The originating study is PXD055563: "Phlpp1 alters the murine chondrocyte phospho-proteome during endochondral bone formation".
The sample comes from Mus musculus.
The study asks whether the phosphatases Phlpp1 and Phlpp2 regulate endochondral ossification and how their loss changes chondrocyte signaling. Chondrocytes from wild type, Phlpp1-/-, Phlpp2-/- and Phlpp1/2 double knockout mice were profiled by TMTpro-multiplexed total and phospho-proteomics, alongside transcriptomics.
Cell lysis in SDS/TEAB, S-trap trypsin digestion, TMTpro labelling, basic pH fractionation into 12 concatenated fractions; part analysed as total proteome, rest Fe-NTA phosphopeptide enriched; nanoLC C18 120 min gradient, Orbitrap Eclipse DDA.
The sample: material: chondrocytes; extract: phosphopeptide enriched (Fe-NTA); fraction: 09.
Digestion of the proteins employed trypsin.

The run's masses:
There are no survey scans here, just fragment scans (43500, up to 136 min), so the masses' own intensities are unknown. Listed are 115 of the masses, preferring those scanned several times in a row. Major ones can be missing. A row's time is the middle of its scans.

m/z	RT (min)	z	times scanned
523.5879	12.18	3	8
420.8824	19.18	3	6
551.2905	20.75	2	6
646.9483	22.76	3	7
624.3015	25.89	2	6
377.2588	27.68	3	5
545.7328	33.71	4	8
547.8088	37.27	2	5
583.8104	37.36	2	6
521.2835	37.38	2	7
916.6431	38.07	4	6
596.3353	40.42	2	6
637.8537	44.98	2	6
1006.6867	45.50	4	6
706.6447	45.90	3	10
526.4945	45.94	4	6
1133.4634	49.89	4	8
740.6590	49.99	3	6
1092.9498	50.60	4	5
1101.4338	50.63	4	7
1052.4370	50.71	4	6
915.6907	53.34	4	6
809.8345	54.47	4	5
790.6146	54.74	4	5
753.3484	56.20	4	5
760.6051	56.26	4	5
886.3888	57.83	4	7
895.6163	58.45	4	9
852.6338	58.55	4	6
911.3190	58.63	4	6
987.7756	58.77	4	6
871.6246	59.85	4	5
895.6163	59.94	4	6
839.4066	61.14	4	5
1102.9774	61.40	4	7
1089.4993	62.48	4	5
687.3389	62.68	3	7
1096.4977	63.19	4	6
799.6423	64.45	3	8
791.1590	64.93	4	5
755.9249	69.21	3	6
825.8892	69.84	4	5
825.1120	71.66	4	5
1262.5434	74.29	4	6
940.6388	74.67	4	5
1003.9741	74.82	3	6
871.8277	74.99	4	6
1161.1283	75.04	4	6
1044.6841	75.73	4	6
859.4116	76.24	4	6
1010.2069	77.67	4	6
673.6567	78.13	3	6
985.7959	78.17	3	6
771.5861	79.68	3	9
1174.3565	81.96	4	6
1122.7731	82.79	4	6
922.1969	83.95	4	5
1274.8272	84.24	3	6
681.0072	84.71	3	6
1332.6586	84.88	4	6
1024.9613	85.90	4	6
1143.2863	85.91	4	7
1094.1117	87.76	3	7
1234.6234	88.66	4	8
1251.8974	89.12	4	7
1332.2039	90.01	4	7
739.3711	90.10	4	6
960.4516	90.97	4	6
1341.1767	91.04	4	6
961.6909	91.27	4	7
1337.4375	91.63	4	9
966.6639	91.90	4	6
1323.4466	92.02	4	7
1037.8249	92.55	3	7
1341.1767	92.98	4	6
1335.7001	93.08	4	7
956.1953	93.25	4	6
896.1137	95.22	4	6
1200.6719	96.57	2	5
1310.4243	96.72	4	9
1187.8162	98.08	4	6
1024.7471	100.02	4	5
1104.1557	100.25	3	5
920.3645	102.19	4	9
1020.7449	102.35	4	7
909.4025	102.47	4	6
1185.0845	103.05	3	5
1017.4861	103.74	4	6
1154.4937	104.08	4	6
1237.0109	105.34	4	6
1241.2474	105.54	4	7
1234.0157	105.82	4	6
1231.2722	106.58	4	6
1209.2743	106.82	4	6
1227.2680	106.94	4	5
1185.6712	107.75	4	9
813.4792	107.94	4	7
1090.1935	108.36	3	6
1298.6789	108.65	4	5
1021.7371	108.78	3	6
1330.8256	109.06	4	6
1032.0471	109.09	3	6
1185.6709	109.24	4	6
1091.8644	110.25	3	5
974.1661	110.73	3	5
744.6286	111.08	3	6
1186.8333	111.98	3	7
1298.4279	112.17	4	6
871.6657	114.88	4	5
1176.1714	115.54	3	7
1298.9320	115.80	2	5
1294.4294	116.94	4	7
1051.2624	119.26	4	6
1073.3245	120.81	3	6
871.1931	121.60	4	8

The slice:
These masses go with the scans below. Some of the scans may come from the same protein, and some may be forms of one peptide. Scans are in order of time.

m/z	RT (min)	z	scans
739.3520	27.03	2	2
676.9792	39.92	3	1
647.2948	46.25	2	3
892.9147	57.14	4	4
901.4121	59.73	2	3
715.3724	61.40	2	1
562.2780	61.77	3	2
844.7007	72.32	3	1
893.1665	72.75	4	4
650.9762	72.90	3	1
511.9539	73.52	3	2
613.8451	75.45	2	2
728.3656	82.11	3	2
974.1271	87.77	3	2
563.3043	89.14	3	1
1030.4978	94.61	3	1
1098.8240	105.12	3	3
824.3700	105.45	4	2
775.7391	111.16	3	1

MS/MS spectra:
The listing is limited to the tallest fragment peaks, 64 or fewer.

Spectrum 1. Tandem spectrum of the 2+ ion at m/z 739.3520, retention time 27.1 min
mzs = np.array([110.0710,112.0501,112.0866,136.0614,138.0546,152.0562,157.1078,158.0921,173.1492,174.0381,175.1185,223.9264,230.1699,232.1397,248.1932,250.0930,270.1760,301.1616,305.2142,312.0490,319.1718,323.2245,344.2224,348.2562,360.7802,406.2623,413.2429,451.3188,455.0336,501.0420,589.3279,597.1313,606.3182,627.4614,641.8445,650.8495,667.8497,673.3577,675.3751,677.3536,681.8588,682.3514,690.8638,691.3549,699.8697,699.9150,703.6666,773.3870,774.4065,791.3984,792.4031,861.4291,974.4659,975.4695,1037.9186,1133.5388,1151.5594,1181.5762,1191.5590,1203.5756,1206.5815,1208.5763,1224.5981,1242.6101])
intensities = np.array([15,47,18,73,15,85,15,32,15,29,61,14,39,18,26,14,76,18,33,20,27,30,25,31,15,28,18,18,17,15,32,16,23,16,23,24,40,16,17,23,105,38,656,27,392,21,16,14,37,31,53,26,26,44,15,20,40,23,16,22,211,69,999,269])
Likeliest peptide: [+304.2071]-TNS[+79.9663]NASTVSGR - probable
Protein: Forkhead box protein O3 (Foxo3, Q9WVH4)
Matched peaks:
112.0866	Imm-R-NH3
157.1078	y1-H2O
158.0921	y1-NH3
175.1185	y1
232.1397	y2
301.1616	y3-H2O
305.2142	cleaved tag
319.1718	y3
406.2623	b1
589.3279	b3-H3PO4
606.3182	y6
677.3536	y7
773.3870	y8-H2O
774.4065	b5-H3PO4
791.3984	y8
861.4291	b6-H3PO4
974.4659	y10-H3PO4

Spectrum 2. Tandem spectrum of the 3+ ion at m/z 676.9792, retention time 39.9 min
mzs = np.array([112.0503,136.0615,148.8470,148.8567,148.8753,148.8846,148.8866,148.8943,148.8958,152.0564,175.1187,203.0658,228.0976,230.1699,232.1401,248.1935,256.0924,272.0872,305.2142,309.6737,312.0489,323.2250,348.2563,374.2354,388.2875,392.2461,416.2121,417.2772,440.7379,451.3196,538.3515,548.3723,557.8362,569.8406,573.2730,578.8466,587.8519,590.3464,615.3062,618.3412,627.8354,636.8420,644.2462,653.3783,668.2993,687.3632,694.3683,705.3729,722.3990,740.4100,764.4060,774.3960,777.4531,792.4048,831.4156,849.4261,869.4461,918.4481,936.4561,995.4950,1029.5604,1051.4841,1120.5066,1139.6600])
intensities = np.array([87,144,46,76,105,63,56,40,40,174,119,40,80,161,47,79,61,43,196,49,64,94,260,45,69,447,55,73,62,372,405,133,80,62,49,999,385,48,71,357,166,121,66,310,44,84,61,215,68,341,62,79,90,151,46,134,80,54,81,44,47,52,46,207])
Likeliest peptide: [+304.2071]-SPESSGSDS[+79.9663]ASDSK[+304.2071] - probable
Protein: Protein FAM133B (Fam133b, Q9CVI2)
Matched peaks:
203.0658	SD internal
305.2142	cleaved tag
392.2461	b1
440.7379	y6-H3PO4^2+
451.3196	y1
538.3515	y2
590.3464	a3
618.3412	b3
653.3783	y3
687.3632	b4-H2O
705.3729	b4
722.3990	y4-H2O
740.4100	y4
764.4060	a5
774.3960	b5-H2O
792.4048	b5
831.4156	b6-H2O
849.4261	b6
918.4481	b7-H2O
936.4561	b7
995.4950	y7-H3PO4
1051.4841	b8
1120.5066	b9-H3PO4

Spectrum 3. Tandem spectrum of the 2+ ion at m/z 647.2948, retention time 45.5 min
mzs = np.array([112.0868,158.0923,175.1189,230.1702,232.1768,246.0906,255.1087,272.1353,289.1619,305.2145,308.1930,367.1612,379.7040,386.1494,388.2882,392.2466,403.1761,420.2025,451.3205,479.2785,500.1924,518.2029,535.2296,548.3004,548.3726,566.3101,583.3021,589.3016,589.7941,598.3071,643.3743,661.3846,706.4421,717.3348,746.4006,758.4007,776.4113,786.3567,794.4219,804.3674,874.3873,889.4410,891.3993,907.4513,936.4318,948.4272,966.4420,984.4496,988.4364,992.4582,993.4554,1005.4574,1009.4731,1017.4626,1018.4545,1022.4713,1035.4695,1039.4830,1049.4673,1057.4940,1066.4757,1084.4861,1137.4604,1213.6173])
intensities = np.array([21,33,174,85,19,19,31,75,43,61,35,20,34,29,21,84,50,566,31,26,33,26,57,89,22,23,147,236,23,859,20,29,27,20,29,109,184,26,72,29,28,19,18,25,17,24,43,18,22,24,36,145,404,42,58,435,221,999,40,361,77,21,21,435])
Likeliest peptide: [+304.2071]-SSS[+79.9663]LDMNR - secure
Protein: RalBP1-associated Eps domain-containing protein 1 (Reps1, O54916)
Matched peaks:
112.0868	Imm-R-NH3
158.0923	y1-NH3
175.1189	y1
272.1353	y2-NH3
289.1619	y2
305.2145	cleaved tag
392.2466	b1
403.1761	y3-NH3
420.2025	y3
479.2785	b2
518.2029	y4-NH3
535.2296	y4
548.3004	b3-H3PO4
598.3071	p-H3PO4^2+
661.3846	b4-H3PO4
717.3348	y6-H3PO4
776.4113	b5-H3PO4
804.3674	y7-H3PO4
874.3873	b5
907.4513	b6-H3PO4

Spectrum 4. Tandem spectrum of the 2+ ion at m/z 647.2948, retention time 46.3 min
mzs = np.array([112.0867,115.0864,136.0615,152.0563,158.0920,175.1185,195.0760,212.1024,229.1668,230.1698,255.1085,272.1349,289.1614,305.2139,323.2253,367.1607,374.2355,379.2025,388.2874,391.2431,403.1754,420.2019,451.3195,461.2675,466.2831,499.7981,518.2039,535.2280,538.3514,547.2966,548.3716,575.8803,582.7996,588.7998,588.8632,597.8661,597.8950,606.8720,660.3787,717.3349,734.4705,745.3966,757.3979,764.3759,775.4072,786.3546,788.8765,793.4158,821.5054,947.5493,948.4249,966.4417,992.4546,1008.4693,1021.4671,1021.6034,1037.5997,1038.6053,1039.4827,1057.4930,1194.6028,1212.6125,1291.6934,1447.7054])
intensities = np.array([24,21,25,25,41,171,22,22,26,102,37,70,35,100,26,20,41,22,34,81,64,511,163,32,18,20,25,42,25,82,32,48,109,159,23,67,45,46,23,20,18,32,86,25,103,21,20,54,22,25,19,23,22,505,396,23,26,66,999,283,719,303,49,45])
Same precursor as scan 3. A modification may sit on another residue here, which would move the fragments between the two sites. The peaks in common include that scan's y1, y2, y3 and y4.
Likeliest peptide: [+304.2071]-S[+79.9663]SSLDMNR - uncertain / [+304.2071]-SSS[+79.9663]LDMNR - outside chance / [+304.2071]-SS[+79.9663]SLDMNR - outside chance
These differ only in where the modification sits.
Protein: RalBP1-associated Eps domain-containing protein 1 (Reps1, O54916)
Matched peaks for the first candidate:
112.0867	Imm-R-NH3
158.0920	y1-NH3
175.1185	y1
272.1349	y2-NH3
289.1614	y2
305.2139	cleaved tag
403.1754	y3-NH3
420.2019	y3
461.2675	b2-H3PO4
518.2039	y4-NH3
535.2280	y4
717.3349	y6-H2O

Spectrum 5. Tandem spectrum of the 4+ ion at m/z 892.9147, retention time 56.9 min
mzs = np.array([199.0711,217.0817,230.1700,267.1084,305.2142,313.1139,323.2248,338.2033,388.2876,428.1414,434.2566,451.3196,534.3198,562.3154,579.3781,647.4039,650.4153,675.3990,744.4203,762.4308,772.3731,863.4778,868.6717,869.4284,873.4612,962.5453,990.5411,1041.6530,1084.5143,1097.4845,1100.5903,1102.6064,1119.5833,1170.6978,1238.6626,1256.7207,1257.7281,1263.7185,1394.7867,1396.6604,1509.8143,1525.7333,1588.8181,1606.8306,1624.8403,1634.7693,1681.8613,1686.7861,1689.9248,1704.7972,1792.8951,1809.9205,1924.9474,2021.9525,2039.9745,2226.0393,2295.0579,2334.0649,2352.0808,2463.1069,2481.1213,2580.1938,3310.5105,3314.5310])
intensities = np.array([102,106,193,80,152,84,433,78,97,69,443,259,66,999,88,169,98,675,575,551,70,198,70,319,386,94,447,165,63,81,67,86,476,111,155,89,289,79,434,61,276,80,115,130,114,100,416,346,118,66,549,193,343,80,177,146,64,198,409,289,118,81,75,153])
Likeliest peptide: [+304.2071]-SS[+79.9663]TVNNGATGMPAPPDAANGFPQPGASSGSWPR picked at isotope +1 - outside chance / [+304.2071]-S[+79.9663]STVNNGATGMPAPPDAANGFPQPGASSGSWPR picked at isotope +1 - outside chance / [+304.2071]-SST[+79.9663]VNNGATGMPAPPDAANGFPQPGASSGSWPR picked at isotope +1 - outside chance
These differ only in where the modification sits.
Protein: Serine/arginine repetitive matrix protein 3 (Srrm3, Q80WV7), if the peptide is right
Matched peaks for the first candidate:
305.2142	cleaved tag
562.3154	b3-H3PO4
1097.4845	b8-H2O
1686.7861	y17
2039.9745	b19-H3PO4
2295.0579	y23
2334.0649	y24-H2O
2352.0808	y24

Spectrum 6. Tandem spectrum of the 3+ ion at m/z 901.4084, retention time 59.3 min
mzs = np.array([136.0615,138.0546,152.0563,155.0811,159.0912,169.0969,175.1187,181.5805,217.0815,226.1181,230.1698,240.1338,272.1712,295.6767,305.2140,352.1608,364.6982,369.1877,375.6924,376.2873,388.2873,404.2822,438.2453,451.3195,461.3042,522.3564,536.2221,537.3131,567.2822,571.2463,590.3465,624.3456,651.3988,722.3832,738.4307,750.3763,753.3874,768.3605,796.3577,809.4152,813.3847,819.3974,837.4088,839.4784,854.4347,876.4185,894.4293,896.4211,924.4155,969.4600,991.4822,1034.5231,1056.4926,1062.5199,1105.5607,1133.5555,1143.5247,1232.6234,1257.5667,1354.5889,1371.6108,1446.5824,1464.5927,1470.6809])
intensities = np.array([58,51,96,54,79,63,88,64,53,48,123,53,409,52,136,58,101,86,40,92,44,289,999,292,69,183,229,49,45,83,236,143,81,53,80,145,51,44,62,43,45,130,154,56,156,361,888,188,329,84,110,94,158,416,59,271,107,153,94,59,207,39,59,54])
Likeliest peptide: [+304.2071]-VGEC[+57.0215]SGPAAVNNSSDTESVPS[+79.9663]PR picked at isotope +1 - secure
Protein: Nuclear receptor corepressor 2 (Ncor2, Q9WU42)
Matched peaks:
155.0811	GP internal
169.0969	PA internal
175.1187	y1
217.0815	DT internal
226.1181	GPA internal
240.1338	PAA internal
272.1712	y2
305.2140	cleaved tag
376.2873	a1
404.2822	b1
438.2453	y4-H3PO4
461.3042	b2
536.2221	y4
537.3131	y5-H3PO4
590.3465	b3
624.3456	y6-H3PO4
722.3832	a4
750.3763	b4
753.3874	y7-H3PO4
809.4152	a5
819.3974	b5-H2O
837.4088	b5
854.4347	y8-H3PO4
876.4185	b6-H2O
894.4293	b6
969.4600	y9-H3PO4
991.4822	b7
1034.5231	a8
1056.4926	y10-H3PO4
1062.5199	b8
1105.5607	a9
1133.5555	b9
1143.5247	y11-H3PO4
1232.6234	b10
1257.5667	y12-H3PO4
1371.6108	y13-H3PO4
1470.6809	y14-H3PO4

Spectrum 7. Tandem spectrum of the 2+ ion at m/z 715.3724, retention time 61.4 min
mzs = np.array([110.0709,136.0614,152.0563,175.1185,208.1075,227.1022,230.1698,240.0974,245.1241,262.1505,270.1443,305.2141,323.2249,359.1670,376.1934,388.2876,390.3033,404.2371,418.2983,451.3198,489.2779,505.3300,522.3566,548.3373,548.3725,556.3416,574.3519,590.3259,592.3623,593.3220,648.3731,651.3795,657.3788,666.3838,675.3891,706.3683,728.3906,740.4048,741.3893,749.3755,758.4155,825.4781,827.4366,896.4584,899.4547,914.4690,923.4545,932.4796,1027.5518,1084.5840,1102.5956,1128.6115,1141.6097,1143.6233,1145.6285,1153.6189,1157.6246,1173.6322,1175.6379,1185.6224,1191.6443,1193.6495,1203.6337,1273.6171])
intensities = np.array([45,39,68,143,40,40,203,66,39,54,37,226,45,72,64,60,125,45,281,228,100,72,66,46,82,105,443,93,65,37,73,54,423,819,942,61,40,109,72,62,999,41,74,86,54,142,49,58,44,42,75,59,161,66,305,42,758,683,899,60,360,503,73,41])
Likeliest peptide: [+304.2071]-LSS[+79.9663]PATLNSR - secure
Protein: Trypsin (P00761, Sus scrofa), a common contaminant
Matched peaks:
175.1185	y1
245.1241	y2-NH3
262.1505	y2
270.1443	PAT internal
305.2141	cleaved tag
359.1670	y3-NH3
376.1934	y3
390.3033	a1
418.2983	b1
489.2779	y4
505.3300	b2
574.3519	b3-H3PO4
590.3259	y5
666.3838	p-H3PO4^2+
706.3683	p-H2O^2+
740.4048	y7-H2O
741.3893	y7-NH3
758.4155	y7
827.4366	y8-H3PO4
914.4690	y9-H3PO4
923.4545	b6-H2O

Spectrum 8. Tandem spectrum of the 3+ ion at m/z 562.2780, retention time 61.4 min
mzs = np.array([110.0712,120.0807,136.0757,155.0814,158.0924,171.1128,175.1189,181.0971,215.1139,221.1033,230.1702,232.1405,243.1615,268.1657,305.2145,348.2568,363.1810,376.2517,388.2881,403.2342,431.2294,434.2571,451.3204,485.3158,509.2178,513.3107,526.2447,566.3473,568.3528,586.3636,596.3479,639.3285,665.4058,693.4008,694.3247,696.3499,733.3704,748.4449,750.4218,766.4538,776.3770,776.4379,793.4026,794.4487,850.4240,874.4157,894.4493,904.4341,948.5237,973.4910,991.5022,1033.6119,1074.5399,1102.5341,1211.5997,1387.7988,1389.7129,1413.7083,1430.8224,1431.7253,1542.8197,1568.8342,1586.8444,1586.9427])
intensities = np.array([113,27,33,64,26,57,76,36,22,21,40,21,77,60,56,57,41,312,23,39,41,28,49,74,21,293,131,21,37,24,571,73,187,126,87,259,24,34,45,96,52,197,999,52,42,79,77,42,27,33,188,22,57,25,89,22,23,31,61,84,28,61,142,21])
Likeliest peptide: unidentified

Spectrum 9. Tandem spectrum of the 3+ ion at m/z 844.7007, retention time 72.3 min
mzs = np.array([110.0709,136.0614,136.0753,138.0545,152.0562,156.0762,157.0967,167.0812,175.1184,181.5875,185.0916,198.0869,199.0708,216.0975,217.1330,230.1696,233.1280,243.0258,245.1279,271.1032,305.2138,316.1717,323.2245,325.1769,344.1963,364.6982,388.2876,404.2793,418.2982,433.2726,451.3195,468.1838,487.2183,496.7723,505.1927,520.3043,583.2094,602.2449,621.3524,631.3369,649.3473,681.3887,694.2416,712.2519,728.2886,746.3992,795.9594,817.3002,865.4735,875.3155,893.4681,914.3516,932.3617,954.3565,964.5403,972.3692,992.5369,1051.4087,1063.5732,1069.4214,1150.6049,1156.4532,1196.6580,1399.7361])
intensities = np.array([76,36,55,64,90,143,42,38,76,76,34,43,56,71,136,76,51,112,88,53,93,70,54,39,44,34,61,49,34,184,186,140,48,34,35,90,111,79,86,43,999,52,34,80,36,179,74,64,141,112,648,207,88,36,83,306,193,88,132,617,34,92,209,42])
Likeliest peptide: [+304.2071]-QSEPFVASQSPPYEDGS[+79.9663]ADH - secure
Protein: Potassium channel subfamily K member 1 (Kcnk1, O08581)
Matched peaks:
110.0709	Imm-H
136.0753	Imm-Y
156.0762	y1
157.0967	SP-CO internal
167.0812	SP-H2O internal
185.0916	SP internal
198.0869	SQ-H2O internal
216.0975	SQ internal
217.1330	PF-CO internal
245.1279	PF internal
271.1032	y2
305.2138	cleaved tag
344.1963	PFV internal
433.2726	b1
468.1838	y5-H3PO4
487.2183	PPYE internal
505.1927	PYED internal
520.3043	b2
583.2094	y6-H3PO4
602.2449	PPYED internal
621.3524	a3
631.3369	b3-H2O
649.3473	b3
712.2519	y7-H3PO4
746.3992	b4
865.4735	a5
875.3155	y8-H3PO4
893.4681	b5
964.5403	a6
972.3692	y9-H3PO4
992.5369	b6
1063.5732	b7
1069.4214	y10-H3PO4
1150.6049	b8
1156.4532	y11-H3PO4

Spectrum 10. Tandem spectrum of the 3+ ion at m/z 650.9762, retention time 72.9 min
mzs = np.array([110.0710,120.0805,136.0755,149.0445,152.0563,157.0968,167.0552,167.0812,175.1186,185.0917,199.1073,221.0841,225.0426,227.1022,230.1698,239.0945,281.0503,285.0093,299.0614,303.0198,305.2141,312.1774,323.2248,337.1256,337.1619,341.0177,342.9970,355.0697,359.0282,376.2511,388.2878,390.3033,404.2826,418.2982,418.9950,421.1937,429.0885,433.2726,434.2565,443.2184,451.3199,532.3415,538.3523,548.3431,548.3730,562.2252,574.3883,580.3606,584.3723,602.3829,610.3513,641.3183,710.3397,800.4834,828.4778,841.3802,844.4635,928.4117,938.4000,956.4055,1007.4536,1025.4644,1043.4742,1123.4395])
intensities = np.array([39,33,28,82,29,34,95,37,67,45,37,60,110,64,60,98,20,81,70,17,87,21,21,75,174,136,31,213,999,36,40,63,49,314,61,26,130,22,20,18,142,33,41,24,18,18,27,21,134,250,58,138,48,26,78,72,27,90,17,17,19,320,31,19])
Likeliest peptide: [+304.2071]-LPSPEPSMS[+79.9663]PTMHR - secure
Protein: Centriolar coiled-coil protein of 110 kDa (Ccp110, Q7TSH4)
Matched peaks:
110.0710	Imm-H
175.1186	y1
305.2141	cleaved tag
312.1774	y2
390.3033	a1
418.2982	b1
421.1937	y7-H3PO4^2+
443.2184	y3
562.2252	y9^2+
574.3883	a3
584.3723	b3-H2O
602.3829	b3
641.3183	y5
710.3397	y6-H3PO4
800.4834	a5
828.4778	b5
841.3802	y7-H3PO4
928.4117	y8-H3PO4
1025.4644	y9-H3PO4
1123.4395	y9

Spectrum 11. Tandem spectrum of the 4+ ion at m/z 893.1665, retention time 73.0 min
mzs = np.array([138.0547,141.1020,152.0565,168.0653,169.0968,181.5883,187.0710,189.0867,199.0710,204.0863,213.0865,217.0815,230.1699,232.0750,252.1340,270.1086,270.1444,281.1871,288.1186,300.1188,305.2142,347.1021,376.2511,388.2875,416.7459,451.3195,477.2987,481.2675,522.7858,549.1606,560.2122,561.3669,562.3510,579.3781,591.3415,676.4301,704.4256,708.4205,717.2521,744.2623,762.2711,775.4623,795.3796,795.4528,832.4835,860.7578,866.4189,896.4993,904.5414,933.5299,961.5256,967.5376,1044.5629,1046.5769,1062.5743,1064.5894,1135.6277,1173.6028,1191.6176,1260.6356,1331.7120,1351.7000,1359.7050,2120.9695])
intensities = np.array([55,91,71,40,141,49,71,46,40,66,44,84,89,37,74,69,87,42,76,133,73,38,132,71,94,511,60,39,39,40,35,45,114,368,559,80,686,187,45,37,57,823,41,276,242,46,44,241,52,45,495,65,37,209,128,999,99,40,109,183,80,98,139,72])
Likeliest peptide: [+304.2071]-ATNLAGETES[+79.9663]VSDC[+57.0215]ADNVSEAPATSEQK[+304.2071] - probable / [+304.2071]-ATNLAGETESVS[+79.9663]DC[+57.0215]ADNVSEAPATSEQK[+304.2071] - outside chance
These differ only in where the modification sits.
Protein: Lipopolysaccharide-responsive and beige-like anchor protein (Lrba, Q9ESE1)
Matched peaks for the first candidate:
141.1020	AP-CO internal
169.0968	AP internal
187.0710	GE internal
189.0867	TS internal
199.0710	SE-H2O internal
217.0815	SE internal
232.0750	C[+57.0215]A internal
252.1340	PAT-H2O internal
270.1086	GET-H2O internal
270.1444	PAT internal
288.1186	GET internal
305.2142	cleaved tag
347.1021	DC[+57.0215]A internal
376.2511	b1
451.3195	y1
477.2987	b2
561.3669	y2-H2O
562.3510	y2-NH3
579.3781	y2
591.3415	b3
676.4301	a4
704.4256	b4
708.4205	y3
775.4623	b5
795.4528	y4
832.4835	b6
896.4993	y5
933.5299	a7
961.5256	b7
967.5376	y6
1044.5629	b8-H2O
1046.5769	y7-H2O
1062.5743	b8
1064.5894	y7
1135.6277	y8
1173.6028	b9-H2O
1191.6176	b9
1260.6356	b10-H3PO4
1351.7000	y10
1359.7050	b11-H3PO4
2120.9695	b18-H3PO4

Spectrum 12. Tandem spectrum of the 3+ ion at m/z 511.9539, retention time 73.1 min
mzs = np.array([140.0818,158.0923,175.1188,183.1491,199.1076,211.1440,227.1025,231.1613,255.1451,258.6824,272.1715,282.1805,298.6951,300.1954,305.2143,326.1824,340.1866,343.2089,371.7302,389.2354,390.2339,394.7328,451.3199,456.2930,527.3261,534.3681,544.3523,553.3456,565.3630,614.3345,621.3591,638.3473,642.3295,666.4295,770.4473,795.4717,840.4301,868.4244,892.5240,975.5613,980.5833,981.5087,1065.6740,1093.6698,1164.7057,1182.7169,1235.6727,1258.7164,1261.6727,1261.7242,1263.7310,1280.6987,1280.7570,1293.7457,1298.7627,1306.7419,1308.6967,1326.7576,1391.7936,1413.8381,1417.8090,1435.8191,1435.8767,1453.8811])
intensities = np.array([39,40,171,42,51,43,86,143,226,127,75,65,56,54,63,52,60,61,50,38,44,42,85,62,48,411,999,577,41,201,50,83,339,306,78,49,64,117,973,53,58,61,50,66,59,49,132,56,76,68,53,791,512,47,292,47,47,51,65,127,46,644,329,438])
Likeliest peptide: [+304.2071]-RT[+79.9663]PELPLAPR - secure
Protein: Nuclear receptor corepressor 2 (Ncor2, Q9WU42)
Matched peaks:
158.0923	y1-NH3
175.1188	y1
183.1491	LP-CO internal
199.1076	PE-CO internal
211.1440	LP internal
227.1025	PE internal
231.1613	b1^2+
255.1451	y2-NH3
272.1715	y2
282.1805	PLA internal
305.2143	cleaved tag
326.1824	y3-NH3
340.1866	PEL internal
343.2089	y3
389.2354	y7-H2O^2+
456.2930	y4
544.3523	b2-H3PO4
553.3456	y5
614.3345	a2
621.3591	PELPLA internal
642.3295	b2
666.4295	y6
770.4473	b4-H3PO4
795.4717	y7
840.4301	a4
868.4244	b4
892.5240	y8
975.5613	y9-H3PO4
980.5833	b6-H3PO4
981.5087	b5
1093.6698	b7-H3PO4
1164.7057	b8-H3PO4

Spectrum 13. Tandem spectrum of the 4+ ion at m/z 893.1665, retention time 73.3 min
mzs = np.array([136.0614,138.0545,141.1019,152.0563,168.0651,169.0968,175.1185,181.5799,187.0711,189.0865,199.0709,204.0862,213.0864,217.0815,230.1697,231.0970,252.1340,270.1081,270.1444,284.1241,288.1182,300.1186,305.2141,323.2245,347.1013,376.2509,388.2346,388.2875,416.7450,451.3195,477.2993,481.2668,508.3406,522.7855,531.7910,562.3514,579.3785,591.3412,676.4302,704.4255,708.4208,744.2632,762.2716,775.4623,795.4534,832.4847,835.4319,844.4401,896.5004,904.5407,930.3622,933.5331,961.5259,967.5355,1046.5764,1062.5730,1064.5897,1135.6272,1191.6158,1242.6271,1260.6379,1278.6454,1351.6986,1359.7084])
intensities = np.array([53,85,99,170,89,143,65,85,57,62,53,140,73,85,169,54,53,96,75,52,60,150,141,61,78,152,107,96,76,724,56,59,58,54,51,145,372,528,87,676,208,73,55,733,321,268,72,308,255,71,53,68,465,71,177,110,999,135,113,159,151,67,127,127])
The same precursor as scan 11 and at about the same time. A modification may sit on another residue here, which would move the fragments between the two sites. Shared peaks include scan 11's y2, y3, y4, y5, y6, y7, y8 and y10.
Likeliest peptide: [+304.2071]-ATNLAGETESVS[+79.9663]DC[+57.0215]ADNVSEAPATSEQK[+304.2071] - favoured / [+304.2071]-ATNLAGETES[+79.9663]VSDC[+57.0215]ADNVSEAPATSEQK[+304.2071] - outside chance
These differ only in where the modification sits.
Protein: Lipopolysaccharide-responsive and beige-like anchor protein (Lrba, Q9ESE1)
Matched peaks for the first candidate:
141.1019	AP-CO internal
169.0968	AP internal
187.0711	GE internal
189.0865	TS internal
199.0709	ES-H2O internal
213.0864	ET-H2O internal
217.0815	ES internal
231.0970	ET internal
252.1340	PAT-H2O internal
270.1081	GET-H2O internal
270.1444	PAT internal
288.1182	GET internal
305.2141	cleaved tag
347.1013	DC[+57.0215]A internal
376.2509	b1
451.3195	y1
477.2993	b2
562.3514	y2-NH3
579.3785	y2
591.3412	b3
676.4302	a4
704.4255	b4
708.4208	y3
775.4623	b5
795.4534	y4
832.4847	b6
896.5004	y5
933.5331	a7
961.5259	b7
967.5355	y6
1046.5764	y7-H2O
1062.5730	b8
1064.5897	y7
1135.6272	y8
1191.6158	b9
1260.6379	b10-H2O
1278.6454	b10
1351.6986	y10
1359.7084	b11-H2O

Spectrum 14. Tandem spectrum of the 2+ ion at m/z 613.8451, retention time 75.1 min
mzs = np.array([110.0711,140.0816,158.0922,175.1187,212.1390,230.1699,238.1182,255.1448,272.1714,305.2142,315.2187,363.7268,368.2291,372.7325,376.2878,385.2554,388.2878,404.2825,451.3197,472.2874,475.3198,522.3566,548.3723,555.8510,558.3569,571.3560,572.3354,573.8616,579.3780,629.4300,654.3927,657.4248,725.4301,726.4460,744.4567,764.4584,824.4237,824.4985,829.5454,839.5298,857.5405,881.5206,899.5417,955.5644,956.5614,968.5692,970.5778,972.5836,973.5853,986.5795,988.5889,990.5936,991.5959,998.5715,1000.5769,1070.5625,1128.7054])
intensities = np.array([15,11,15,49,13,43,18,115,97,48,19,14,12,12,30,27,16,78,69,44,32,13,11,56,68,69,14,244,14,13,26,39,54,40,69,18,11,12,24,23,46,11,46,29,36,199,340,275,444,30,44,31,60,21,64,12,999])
Likeliest peptide: [+304.2071]-VAT[+79.9663]VSLPR - secure
Protein: Trypsin (P00761, Sus scrofa), a common contaminant
Matched peaks:
158.0922	y1-NH3
175.1187	y1
255.1448	y2-NH3
272.1714	y2
305.2142	cleaved tag
368.2291	y3-NH3
376.2878	a1
385.2554	y3
404.2825	b1
472.2874	y4
475.3198	b2
558.3569	b3-H3PO4
571.3560	y5
654.3927	y6-H3PO4
657.4248	b4-H3PO4
725.4301	y7-H3PO4
744.4567	b5-H3PO4
824.4237	b5-H2O
857.5405	b6-H3PO4

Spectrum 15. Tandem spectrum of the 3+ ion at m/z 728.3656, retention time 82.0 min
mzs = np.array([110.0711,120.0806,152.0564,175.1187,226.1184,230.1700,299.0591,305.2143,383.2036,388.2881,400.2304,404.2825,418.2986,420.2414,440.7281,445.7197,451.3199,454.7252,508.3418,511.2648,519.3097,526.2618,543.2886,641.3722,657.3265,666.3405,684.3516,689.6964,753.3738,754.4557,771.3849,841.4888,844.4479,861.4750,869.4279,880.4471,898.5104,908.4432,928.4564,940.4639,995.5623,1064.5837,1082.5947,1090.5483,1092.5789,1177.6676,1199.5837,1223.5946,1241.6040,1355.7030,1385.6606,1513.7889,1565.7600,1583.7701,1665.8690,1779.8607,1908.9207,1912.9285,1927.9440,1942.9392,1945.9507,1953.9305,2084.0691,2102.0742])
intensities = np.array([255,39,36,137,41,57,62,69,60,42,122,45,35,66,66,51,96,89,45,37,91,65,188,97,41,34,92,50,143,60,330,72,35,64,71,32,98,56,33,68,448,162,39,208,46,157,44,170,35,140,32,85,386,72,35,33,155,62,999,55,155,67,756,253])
Likeliest peptide: [+304.2071]-DYTSHLS[+79.9663]PGSIIQPQR - secure
Protein: Nuclear receptor corepressor 2 (Ncor2, Q9WU42)
Matched peaks:
110.0711	Imm-H
175.1187	y1
305.2143	cleaved tag
383.2036	y3-NH3
400.2304	y3
420.2414	b1
445.7197	b5-H2O^2+
454.7252	b5^2+
511.2648	b6^2+
641.3722	y5
666.3405	b3-H2O
684.3516	b3
753.3738	b4-H2O
754.4557	y6
771.3849	b4
841.4888	y7
880.4471	a5
898.5104	y8
908.4432	b5
995.5623	y9
1064.5837	y10-H3PO4
1090.5483	b7-H3PO4
1177.6676	y11-H3PO4
1583.7701	y14-NH3
1665.8690	y15-H3PO4

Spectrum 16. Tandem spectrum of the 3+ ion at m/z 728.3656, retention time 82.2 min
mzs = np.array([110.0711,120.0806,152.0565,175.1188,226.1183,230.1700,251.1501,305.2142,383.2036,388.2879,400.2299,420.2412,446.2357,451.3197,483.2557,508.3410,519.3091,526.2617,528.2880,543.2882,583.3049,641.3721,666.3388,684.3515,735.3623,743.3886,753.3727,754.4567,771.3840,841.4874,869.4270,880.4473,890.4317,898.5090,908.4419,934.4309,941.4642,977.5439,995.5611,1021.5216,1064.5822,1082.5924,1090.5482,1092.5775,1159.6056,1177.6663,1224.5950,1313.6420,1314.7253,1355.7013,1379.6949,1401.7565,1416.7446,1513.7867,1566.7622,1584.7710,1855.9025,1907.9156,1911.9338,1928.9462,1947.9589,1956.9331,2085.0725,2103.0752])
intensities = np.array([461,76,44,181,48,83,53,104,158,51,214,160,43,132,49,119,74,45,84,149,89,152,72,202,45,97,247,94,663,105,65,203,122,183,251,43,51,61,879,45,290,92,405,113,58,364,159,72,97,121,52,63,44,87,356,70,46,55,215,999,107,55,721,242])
Same precursor as scan 15 and at about the same time. Recurring here: scan 15's b5, y1, y3, y5, y6, y7, y8 and y9.
Likeliest peptide: [+304.2071]-DYTSHLS[+79.9663]PGSIIQPQR - secure
Protein: Nuclear receptor corepressor 2 (Ncor2, Q9WU42)
Matched peaks:
110.0711	Imm-H
175.1188	y1
226.1183	QP internal
251.1501	HL internal
305.2142	cleaved tag
383.2036	y3-NH3
400.2299	y3
420.2412	b1
528.2880	y4
583.3049	b2
641.3721	y5
666.3388	b3-H2O
684.3515	b3
743.3886	a4
753.3727	b4-H2O
754.4567	y6
771.3840	b4
841.4874	y7
880.4473	a5
890.4317	b5-H2O
898.5090	y8
908.4419	b5
977.5439	y9-H2O
995.5611	y9
1021.5216	b6
1064.5822	y10-H3PO4
1090.5482	b7-H3PO4
1177.6663	y11-H3PO4
1314.7253	y12-H3PO4
1401.7565	y13-H3PO4

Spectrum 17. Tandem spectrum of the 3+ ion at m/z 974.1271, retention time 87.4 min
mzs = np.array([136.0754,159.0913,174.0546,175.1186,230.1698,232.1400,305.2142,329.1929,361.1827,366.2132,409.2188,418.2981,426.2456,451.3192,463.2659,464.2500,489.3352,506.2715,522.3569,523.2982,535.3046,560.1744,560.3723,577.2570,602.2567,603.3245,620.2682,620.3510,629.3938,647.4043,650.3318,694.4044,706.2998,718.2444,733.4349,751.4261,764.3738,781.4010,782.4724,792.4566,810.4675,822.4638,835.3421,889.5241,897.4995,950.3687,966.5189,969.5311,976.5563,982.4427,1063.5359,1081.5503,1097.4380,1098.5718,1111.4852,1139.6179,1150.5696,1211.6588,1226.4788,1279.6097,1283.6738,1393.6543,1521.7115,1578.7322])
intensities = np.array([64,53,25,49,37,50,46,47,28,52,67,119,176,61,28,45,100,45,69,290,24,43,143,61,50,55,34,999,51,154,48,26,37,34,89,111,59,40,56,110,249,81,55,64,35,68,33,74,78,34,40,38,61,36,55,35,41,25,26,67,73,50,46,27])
Likeliest peptide: [+304.2071]-LAASYSS[+79.9663]DSENQGSYSGVIPPPPGR - favoured / [+304.2071]-LAASYSSDS[+79.9663]ENQGSYSGVIPPPPGR - outside chance
These differ only in where the modification sits.
Protein: RalBP1-associated Eps domain-containing protein 1 (Reps1, O54916)
Matched peaks for the first candidate:
136.0754	Imm-Y
175.1186	y1
232.1400	y2
305.2142	cleaved tag
329.1929	y3
409.2188	y4-NH3
418.2981	b1
426.2456	y4
489.3352	b2
506.2715	y5-NH3
523.2982	y5
560.3723	b3
603.3245	y6-NH3
620.3510	y6
629.3938	b4-H2O
647.4043	b4
733.4349	y7
782.4724	a5
792.4566	b5-H2O
810.4675	b5
889.5241	y9
897.4995	b6
966.5189	b7-H3PO4
976.5563	y10
1081.5503	b8-H3PO4
1139.6179	y11
1283.6738	y13

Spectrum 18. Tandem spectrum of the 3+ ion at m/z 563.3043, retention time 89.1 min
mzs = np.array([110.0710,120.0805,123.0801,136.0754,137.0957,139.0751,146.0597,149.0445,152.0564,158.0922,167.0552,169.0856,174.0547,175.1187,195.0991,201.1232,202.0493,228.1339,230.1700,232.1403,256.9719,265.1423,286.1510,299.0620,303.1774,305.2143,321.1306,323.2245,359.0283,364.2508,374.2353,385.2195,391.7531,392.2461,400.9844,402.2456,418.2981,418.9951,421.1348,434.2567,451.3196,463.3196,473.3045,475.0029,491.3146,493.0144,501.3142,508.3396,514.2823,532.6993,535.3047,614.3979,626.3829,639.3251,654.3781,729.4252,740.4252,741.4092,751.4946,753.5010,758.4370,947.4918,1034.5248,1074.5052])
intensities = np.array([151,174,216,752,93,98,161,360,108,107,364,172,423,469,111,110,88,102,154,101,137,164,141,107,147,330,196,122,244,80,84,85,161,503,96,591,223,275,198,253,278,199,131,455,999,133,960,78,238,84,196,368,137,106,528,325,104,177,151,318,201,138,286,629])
Likeliest peptide: [+304.2071]-SVYSW[+31.9898]DIVVQR - probable
Protein: Eukaryotic translation initiation factor 3 subunit D (Eif3d, O70194)
Matched peaks:
136.0754	Imm-Y
158.0922	y1-NH3
175.1187	y1
228.1339	VQ internal
286.1510	y2-NH3
303.1774	y2
305.2143	cleaved tag
364.2508	a1
385.2195	y3-NH3
392.2461	b1
402.2456	y3
421.1348	SW[+31.9898]D internal
463.3196	a2
473.3045	b2-H2O
491.3146	b2
501.3142	y4
614.3979	y5
626.3829	a3
654.3781	b3
729.4252	y6
741.4092	b4
947.4918	y7
1034.5248	y8
1074.5052	b6

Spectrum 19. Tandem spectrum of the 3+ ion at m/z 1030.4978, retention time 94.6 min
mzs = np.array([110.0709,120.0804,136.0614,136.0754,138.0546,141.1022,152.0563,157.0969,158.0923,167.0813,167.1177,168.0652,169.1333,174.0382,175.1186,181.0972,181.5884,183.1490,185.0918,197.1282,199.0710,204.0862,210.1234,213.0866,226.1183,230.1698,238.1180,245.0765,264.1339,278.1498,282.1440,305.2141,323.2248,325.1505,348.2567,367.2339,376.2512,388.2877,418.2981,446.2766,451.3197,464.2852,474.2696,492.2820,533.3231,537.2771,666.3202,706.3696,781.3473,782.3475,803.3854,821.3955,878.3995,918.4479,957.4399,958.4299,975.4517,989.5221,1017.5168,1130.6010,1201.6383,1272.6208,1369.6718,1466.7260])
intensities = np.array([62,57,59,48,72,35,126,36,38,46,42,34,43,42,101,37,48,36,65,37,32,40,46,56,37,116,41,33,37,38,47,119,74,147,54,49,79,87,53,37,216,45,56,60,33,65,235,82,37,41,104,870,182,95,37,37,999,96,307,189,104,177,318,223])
Likeliest peptide: [+304.2071]-AGSGEDPVLAPSGT[+79.9663]PPPSIPPDETFGGR - favoured / [+304.2071]-AGSGEDPVLAPS[+79.9663]GTPPPSIPPDETFGGR - outside chance
These differ only in where the modification sits.
Protein: Proline-, glutamic acid- and leucine-rich protein 1 (Pelp1, Q9DBD5)
Matched peaks for the first candidate:
120.0804	Imm-F
157.0969	PS-CO internal
158.0923	y1-NH3
167.0813	PS-H2O internal
169.1333	PV-CO internal
175.1186	y1
185.0918	PS internal
197.1282	PV internal
213.0866	DP internal
245.0765	ED internal
264.1339	PPS-H2O internal
282.1440	PPS internal
305.2141	cleaved tag
325.1505	y6-NH3^2+
348.2567	a1
376.2512	b1
492.2820	PPPSI internal
537.2771	y5
666.3202	y6
706.3696	b5
781.3473	y7
803.3854	b6-H2O
821.3955	b6
878.3995	y8
918.4479	b7
957.4399	y9-H2O
958.4299	y9-NH3
975.4517	y9
989.5221	a8
1017.5168	b8
1130.6010	b9
1201.6383	b10
1272.6208	y12
1369.6718	y13
1466.7260	y14

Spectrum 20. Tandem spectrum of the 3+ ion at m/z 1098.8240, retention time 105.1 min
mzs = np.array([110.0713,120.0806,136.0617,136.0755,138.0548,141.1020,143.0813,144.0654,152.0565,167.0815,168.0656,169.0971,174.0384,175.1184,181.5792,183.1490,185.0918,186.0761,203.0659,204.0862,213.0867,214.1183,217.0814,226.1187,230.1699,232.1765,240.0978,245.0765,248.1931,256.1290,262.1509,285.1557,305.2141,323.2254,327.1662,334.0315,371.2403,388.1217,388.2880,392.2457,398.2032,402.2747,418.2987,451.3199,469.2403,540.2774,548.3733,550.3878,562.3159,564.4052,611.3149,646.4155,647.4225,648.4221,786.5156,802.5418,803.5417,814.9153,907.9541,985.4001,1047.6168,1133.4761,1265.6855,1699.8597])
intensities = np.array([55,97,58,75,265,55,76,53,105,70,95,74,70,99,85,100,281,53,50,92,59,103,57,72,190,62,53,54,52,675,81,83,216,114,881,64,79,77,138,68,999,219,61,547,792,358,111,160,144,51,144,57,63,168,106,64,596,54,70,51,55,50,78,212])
Likeliest peptide: [+42.0106]-AAAAAAAAAAGDS[+79.9663]DSWDADTFSMEDPVRK[+304.2071] - uncertain / [+42.0106]-AAAAAAAAAAGDSDS[+79.9663]WDADTFSMEDPVRK[+304.2071] - uncertain
These differ only in where the modification sits.
Protein: Eukaryotic translation initiation factor 3 subunit J-A (Eif3j1, Q3UGC7) (or a close relative)
Matched peaks for the first candidate:
120.0806	Imm-F
143.0813	AA internal
167.0815	b2-H2O
185.0918	b2
203.0659	DS internal
213.0867	DP internal
214.1183	AAA internal
217.0814	DT internal
245.0765	ED internal
256.1290	b3
285.1557	AAAA internal
305.2141	cleaved tag
327.1662	b4
398.2032	b5
402.2747	y4^2+
451.3199	y1
469.2403	b6
540.2774	b7
611.3149	b8
786.5156	y4-NH3
803.5417	y4
814.9153	y11^2+
907.9541	y13^2+
1047.6168	y6
1265.6855	y8
1699.8597	y12

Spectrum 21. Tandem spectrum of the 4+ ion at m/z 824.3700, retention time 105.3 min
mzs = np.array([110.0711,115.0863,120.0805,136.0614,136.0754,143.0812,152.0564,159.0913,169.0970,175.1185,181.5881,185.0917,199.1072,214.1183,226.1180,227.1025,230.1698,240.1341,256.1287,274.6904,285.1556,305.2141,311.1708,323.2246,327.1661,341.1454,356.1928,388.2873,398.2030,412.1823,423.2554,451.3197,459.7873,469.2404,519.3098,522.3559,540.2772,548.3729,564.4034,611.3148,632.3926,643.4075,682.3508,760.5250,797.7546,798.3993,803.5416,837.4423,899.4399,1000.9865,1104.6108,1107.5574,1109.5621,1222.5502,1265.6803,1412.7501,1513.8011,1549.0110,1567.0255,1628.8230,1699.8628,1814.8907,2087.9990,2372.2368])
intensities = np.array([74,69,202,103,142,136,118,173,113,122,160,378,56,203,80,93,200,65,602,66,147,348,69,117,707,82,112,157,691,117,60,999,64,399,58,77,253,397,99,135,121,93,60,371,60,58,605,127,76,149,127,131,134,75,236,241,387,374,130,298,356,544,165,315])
Likeliest peptide: [+42.0106]-AAAAAAAAAAGDS[+79.9663]DSWDADTFSMEDPVRK[+304.2071] - uncertain / [+42.0106]-AAAAAAAAAAGDSDS[+79.9663]WDADTFSMEDPVRK[+304.2071] - uncertain
These differ only in where the modification sits.
Protein: Eukaryotic translation initiation factor 3 subunit J-A (Eif3j1, Q3UGC7) (or a close relative)
Matched peaks for the first candidate:
115.0863	AA-CO internal
120.0805	Imm-F
143.0812	AA internal
159.0913	Imm-W
185.0917	b2
214.1183	AAA internal
256.1287	b3
285.1556	AAAA internal
305.2141	cleaved tag
327.1661	b4
398.2030	b5
451.3197	y1
459.7873	y5^2+
469.2404	b6
540.2772	b7
611.3148	b8
682.3508	b9
803.5416	y4
899.4399	y13-NH3^2+
1000.9865	y14^2+
1222.5502	y19-H3PO4^2+
1265.6803	y8
1412.7501	y9
1513.8011	y10
1628.8230	y11
1699.8628	y12
1814.8907	y13
2087.9990	y15

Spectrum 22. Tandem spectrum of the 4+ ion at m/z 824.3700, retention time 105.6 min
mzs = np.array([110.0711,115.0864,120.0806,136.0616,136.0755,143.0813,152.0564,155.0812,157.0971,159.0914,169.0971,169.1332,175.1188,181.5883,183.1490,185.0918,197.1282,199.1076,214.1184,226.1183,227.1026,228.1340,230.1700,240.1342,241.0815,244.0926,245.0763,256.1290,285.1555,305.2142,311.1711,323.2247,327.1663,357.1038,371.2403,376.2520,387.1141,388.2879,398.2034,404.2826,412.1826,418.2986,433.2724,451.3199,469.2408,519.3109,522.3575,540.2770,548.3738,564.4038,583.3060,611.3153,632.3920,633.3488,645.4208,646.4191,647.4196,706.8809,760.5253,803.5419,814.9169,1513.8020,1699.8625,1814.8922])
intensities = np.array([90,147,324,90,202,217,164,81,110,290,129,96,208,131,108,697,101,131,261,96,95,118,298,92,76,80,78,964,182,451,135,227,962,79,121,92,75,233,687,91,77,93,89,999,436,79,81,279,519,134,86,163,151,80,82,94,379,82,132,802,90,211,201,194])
Likeliest peptide: [+42.0106]-AAAAAAAAAAGDSDS[+79.9663]WDADTFSMEDPVRK[+304.2071] - uncertain / [+42.0106]-AAAAAAAAAAGDS[+79.9663]DSWDADTFSMEDPVRK[+304.2071] - uncertain
These differ only in where the modification sits.
Protein: Eukaryotic translation initiation factor 3 subunit J-A (Eif3j1, Q3UGC7) (or a close relative)
Matched peaks for the first candidate:
115.0864	AA-CO internal
120.0806	Imm-F
143.0813	AA internal
157.0971	a2
159.0914	Imm-W
169.1332	PV-CO internal
185.0918	b2
197.1282	PV internal
214.1184	AAA internal
228.1340	a3
244.0926	AGD internal
245.0763	ED internal
256.1290	b3
285.1555	AAAA internal
305.2142	cleaved tag
327.1663	b4
398.2034	b5
451.3199	y1
469.2408	b6
540.2770	b7
611.3153	b8
633.3488	y8^2+
706.8809	y9^2+
803.5419	y4
814.9169	y11^2+
1513.8020	y10
1699.8625	y12
1814.8922	y13

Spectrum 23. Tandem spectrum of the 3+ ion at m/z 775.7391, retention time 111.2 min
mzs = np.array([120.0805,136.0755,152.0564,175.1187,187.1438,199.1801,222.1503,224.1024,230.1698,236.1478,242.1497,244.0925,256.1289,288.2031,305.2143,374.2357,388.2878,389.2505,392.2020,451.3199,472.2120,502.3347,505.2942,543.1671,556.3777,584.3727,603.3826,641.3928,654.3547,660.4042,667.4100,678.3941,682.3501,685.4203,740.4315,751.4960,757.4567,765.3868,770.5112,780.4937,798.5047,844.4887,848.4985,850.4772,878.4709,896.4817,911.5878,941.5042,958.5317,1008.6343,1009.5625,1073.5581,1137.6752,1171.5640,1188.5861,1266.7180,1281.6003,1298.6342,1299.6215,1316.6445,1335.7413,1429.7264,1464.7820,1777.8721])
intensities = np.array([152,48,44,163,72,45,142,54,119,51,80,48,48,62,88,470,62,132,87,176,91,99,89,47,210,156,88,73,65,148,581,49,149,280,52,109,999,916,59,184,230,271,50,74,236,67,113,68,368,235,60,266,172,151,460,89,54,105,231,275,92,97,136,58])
Likeliest peptide: [+304.2071]-S[+79.9663]PLTILQDDNSPGTLTLR - secure
Protein: Cell division cycle-associated protein 3 (Cdca3, Q99M54)
Matched peaks:
175.1187	y1
242.1497	LQ internal
244.0925	QD internal
256.1289	PGT internal
288.2031	y2
305.2143	cleaved tag
389.2505	y3
472.2120	b1
502.3347	y4
584.3727	b3-H3PO4
603.3826	y5
654.3547	a3
660.4042	y6
682.3501	b3
685.4203	b4-H3PO4
740.4315	y7-NH3
757.4567	y7
765.3868	b4-H2O
798.5047	b5-H3PO4
844.4887	y8
878.4709	b5-H2O
896.4817	b5
911.5878	b6-H3PO4
941.5042	y9-NH3
958.5317	y9
1009.5625	b6
1073.5581	y10
1171.5640	y11-NH3
1188.5861	y11
1298.6342	y12-H2O
1299.6215	y12-NH3
1316.6445	y12
1429.7264	y13

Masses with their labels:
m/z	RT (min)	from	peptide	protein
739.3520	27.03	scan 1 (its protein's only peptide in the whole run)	[+304.2071]-TNS[+79.9663]NASTVSGR	Foxo3 (rests on one peptide)
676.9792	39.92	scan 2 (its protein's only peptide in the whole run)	[+304.2071]-SPESSGSDS[+79.9663]ASDSK[+304.2071]	Fam133b (rests on one peptide)
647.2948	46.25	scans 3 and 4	[+304.2071]-SSS[+79.9663]LDMNR	Reps1
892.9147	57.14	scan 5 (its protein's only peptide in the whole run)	[+304.2071]-SS[+79.9663]TVNNGATGMPAPPDAANGFPQPGASSGSWPR picked at isotope +1 (only a guess)	Srrm3, if the peptide is right (rests on one peptide)
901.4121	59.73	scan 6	[+304.2071]-VGEC[+57.0215]SGPAAVNNSSDTESVPS[+79.9663]PR picked at isotope +1	Ncor2
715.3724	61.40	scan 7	[+304.2071]-LSS[+79.9663]PATLNSR	Trypsin (P00761) of Sus scrofa, a contaminant
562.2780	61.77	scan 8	unknown	-
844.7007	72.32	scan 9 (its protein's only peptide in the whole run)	[+304.2071]-QSEPFVASQSPPYEDGS[+79.9663]ADH	Kcnk1 (rests on one peptide)
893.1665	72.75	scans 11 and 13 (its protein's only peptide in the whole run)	[+304.2071]-ATNLAGETES[+79.9663]VSDC[+57.0215]ADNVSEAPATSEQK[+304.2071] (site uncertain)	Lrba (rests on one peptide)
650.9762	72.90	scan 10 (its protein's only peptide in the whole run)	[+304.2071]-LPSPEPSMS[+79.9663]PTMHR	Ccp110 (rests on one peptide)
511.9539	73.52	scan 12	[+304.2071]-RT[+79.9663]PELPLAPR	Ncor2
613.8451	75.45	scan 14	[+304.2071]-VAT[+79.9663]VSLPR	Trypsin (P00761) of Sus scrofa, a contaminant
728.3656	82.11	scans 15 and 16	[+304.2071]-DYTSHLS[+79.9663]PGSIIQPQR	Ncor2
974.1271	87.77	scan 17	[+304.2071]-LAASYSS[+79.9663]DSENQGSYSGVIPPPPGR (site uncertain)	Reps1
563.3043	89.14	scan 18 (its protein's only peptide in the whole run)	[+304.2071]-SVYSW[+31.9898]DIVVQR	Eif3d (rests on one peptide)
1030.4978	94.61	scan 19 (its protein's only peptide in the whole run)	[+304.2071]-AGSGEDPVLAPSGT[+79.9663]PPPSIPPDETFGGR (site uncertain)	Pelp1 (rests on one peptide)
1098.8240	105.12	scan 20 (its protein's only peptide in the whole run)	[+42.0106]-AAAAAAAAAAGDS[+79.9663]DSWDADTFSMEDPVRK[+304.2071] (site uncertain)	Eif3j1 (or a close relative) (rests on one peptide)
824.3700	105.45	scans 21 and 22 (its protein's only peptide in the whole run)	[+42.0106]-AAAAAAAAAAGDSDS[+79.9663]WDADTFSMEDPVRK[+304.2071] (site uncertain)	Eif3j1 (or a close relative) (rests on one peptide)
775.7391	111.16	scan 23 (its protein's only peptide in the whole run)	[+304.2071]-S[+79.9663]PLTILQDDNSPGTLTLR	Cdca3 (rests on one peptide)

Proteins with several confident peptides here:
- Scans 3, 4 and 17: 2 peptides of RalBP1-associated Eps domain-containing protein 1 (Reps1, O54916). These scans cover residues 112-136 and 559-566 of its 795 residues.
- Scans 6, 12, 15 and 16: 3 peptides of Nuclear receptor corepressor 2 (Ncor2, Q9WU42). These scans cover residues 48-63, 730-752 and 1405-1414 of its 2472 residues.
- Scans 7 and 14: 2 peptides of Trypsin (P00761, Sus scrofa), a common contaminant. These scans cover residues 98-115 of its 231 residues.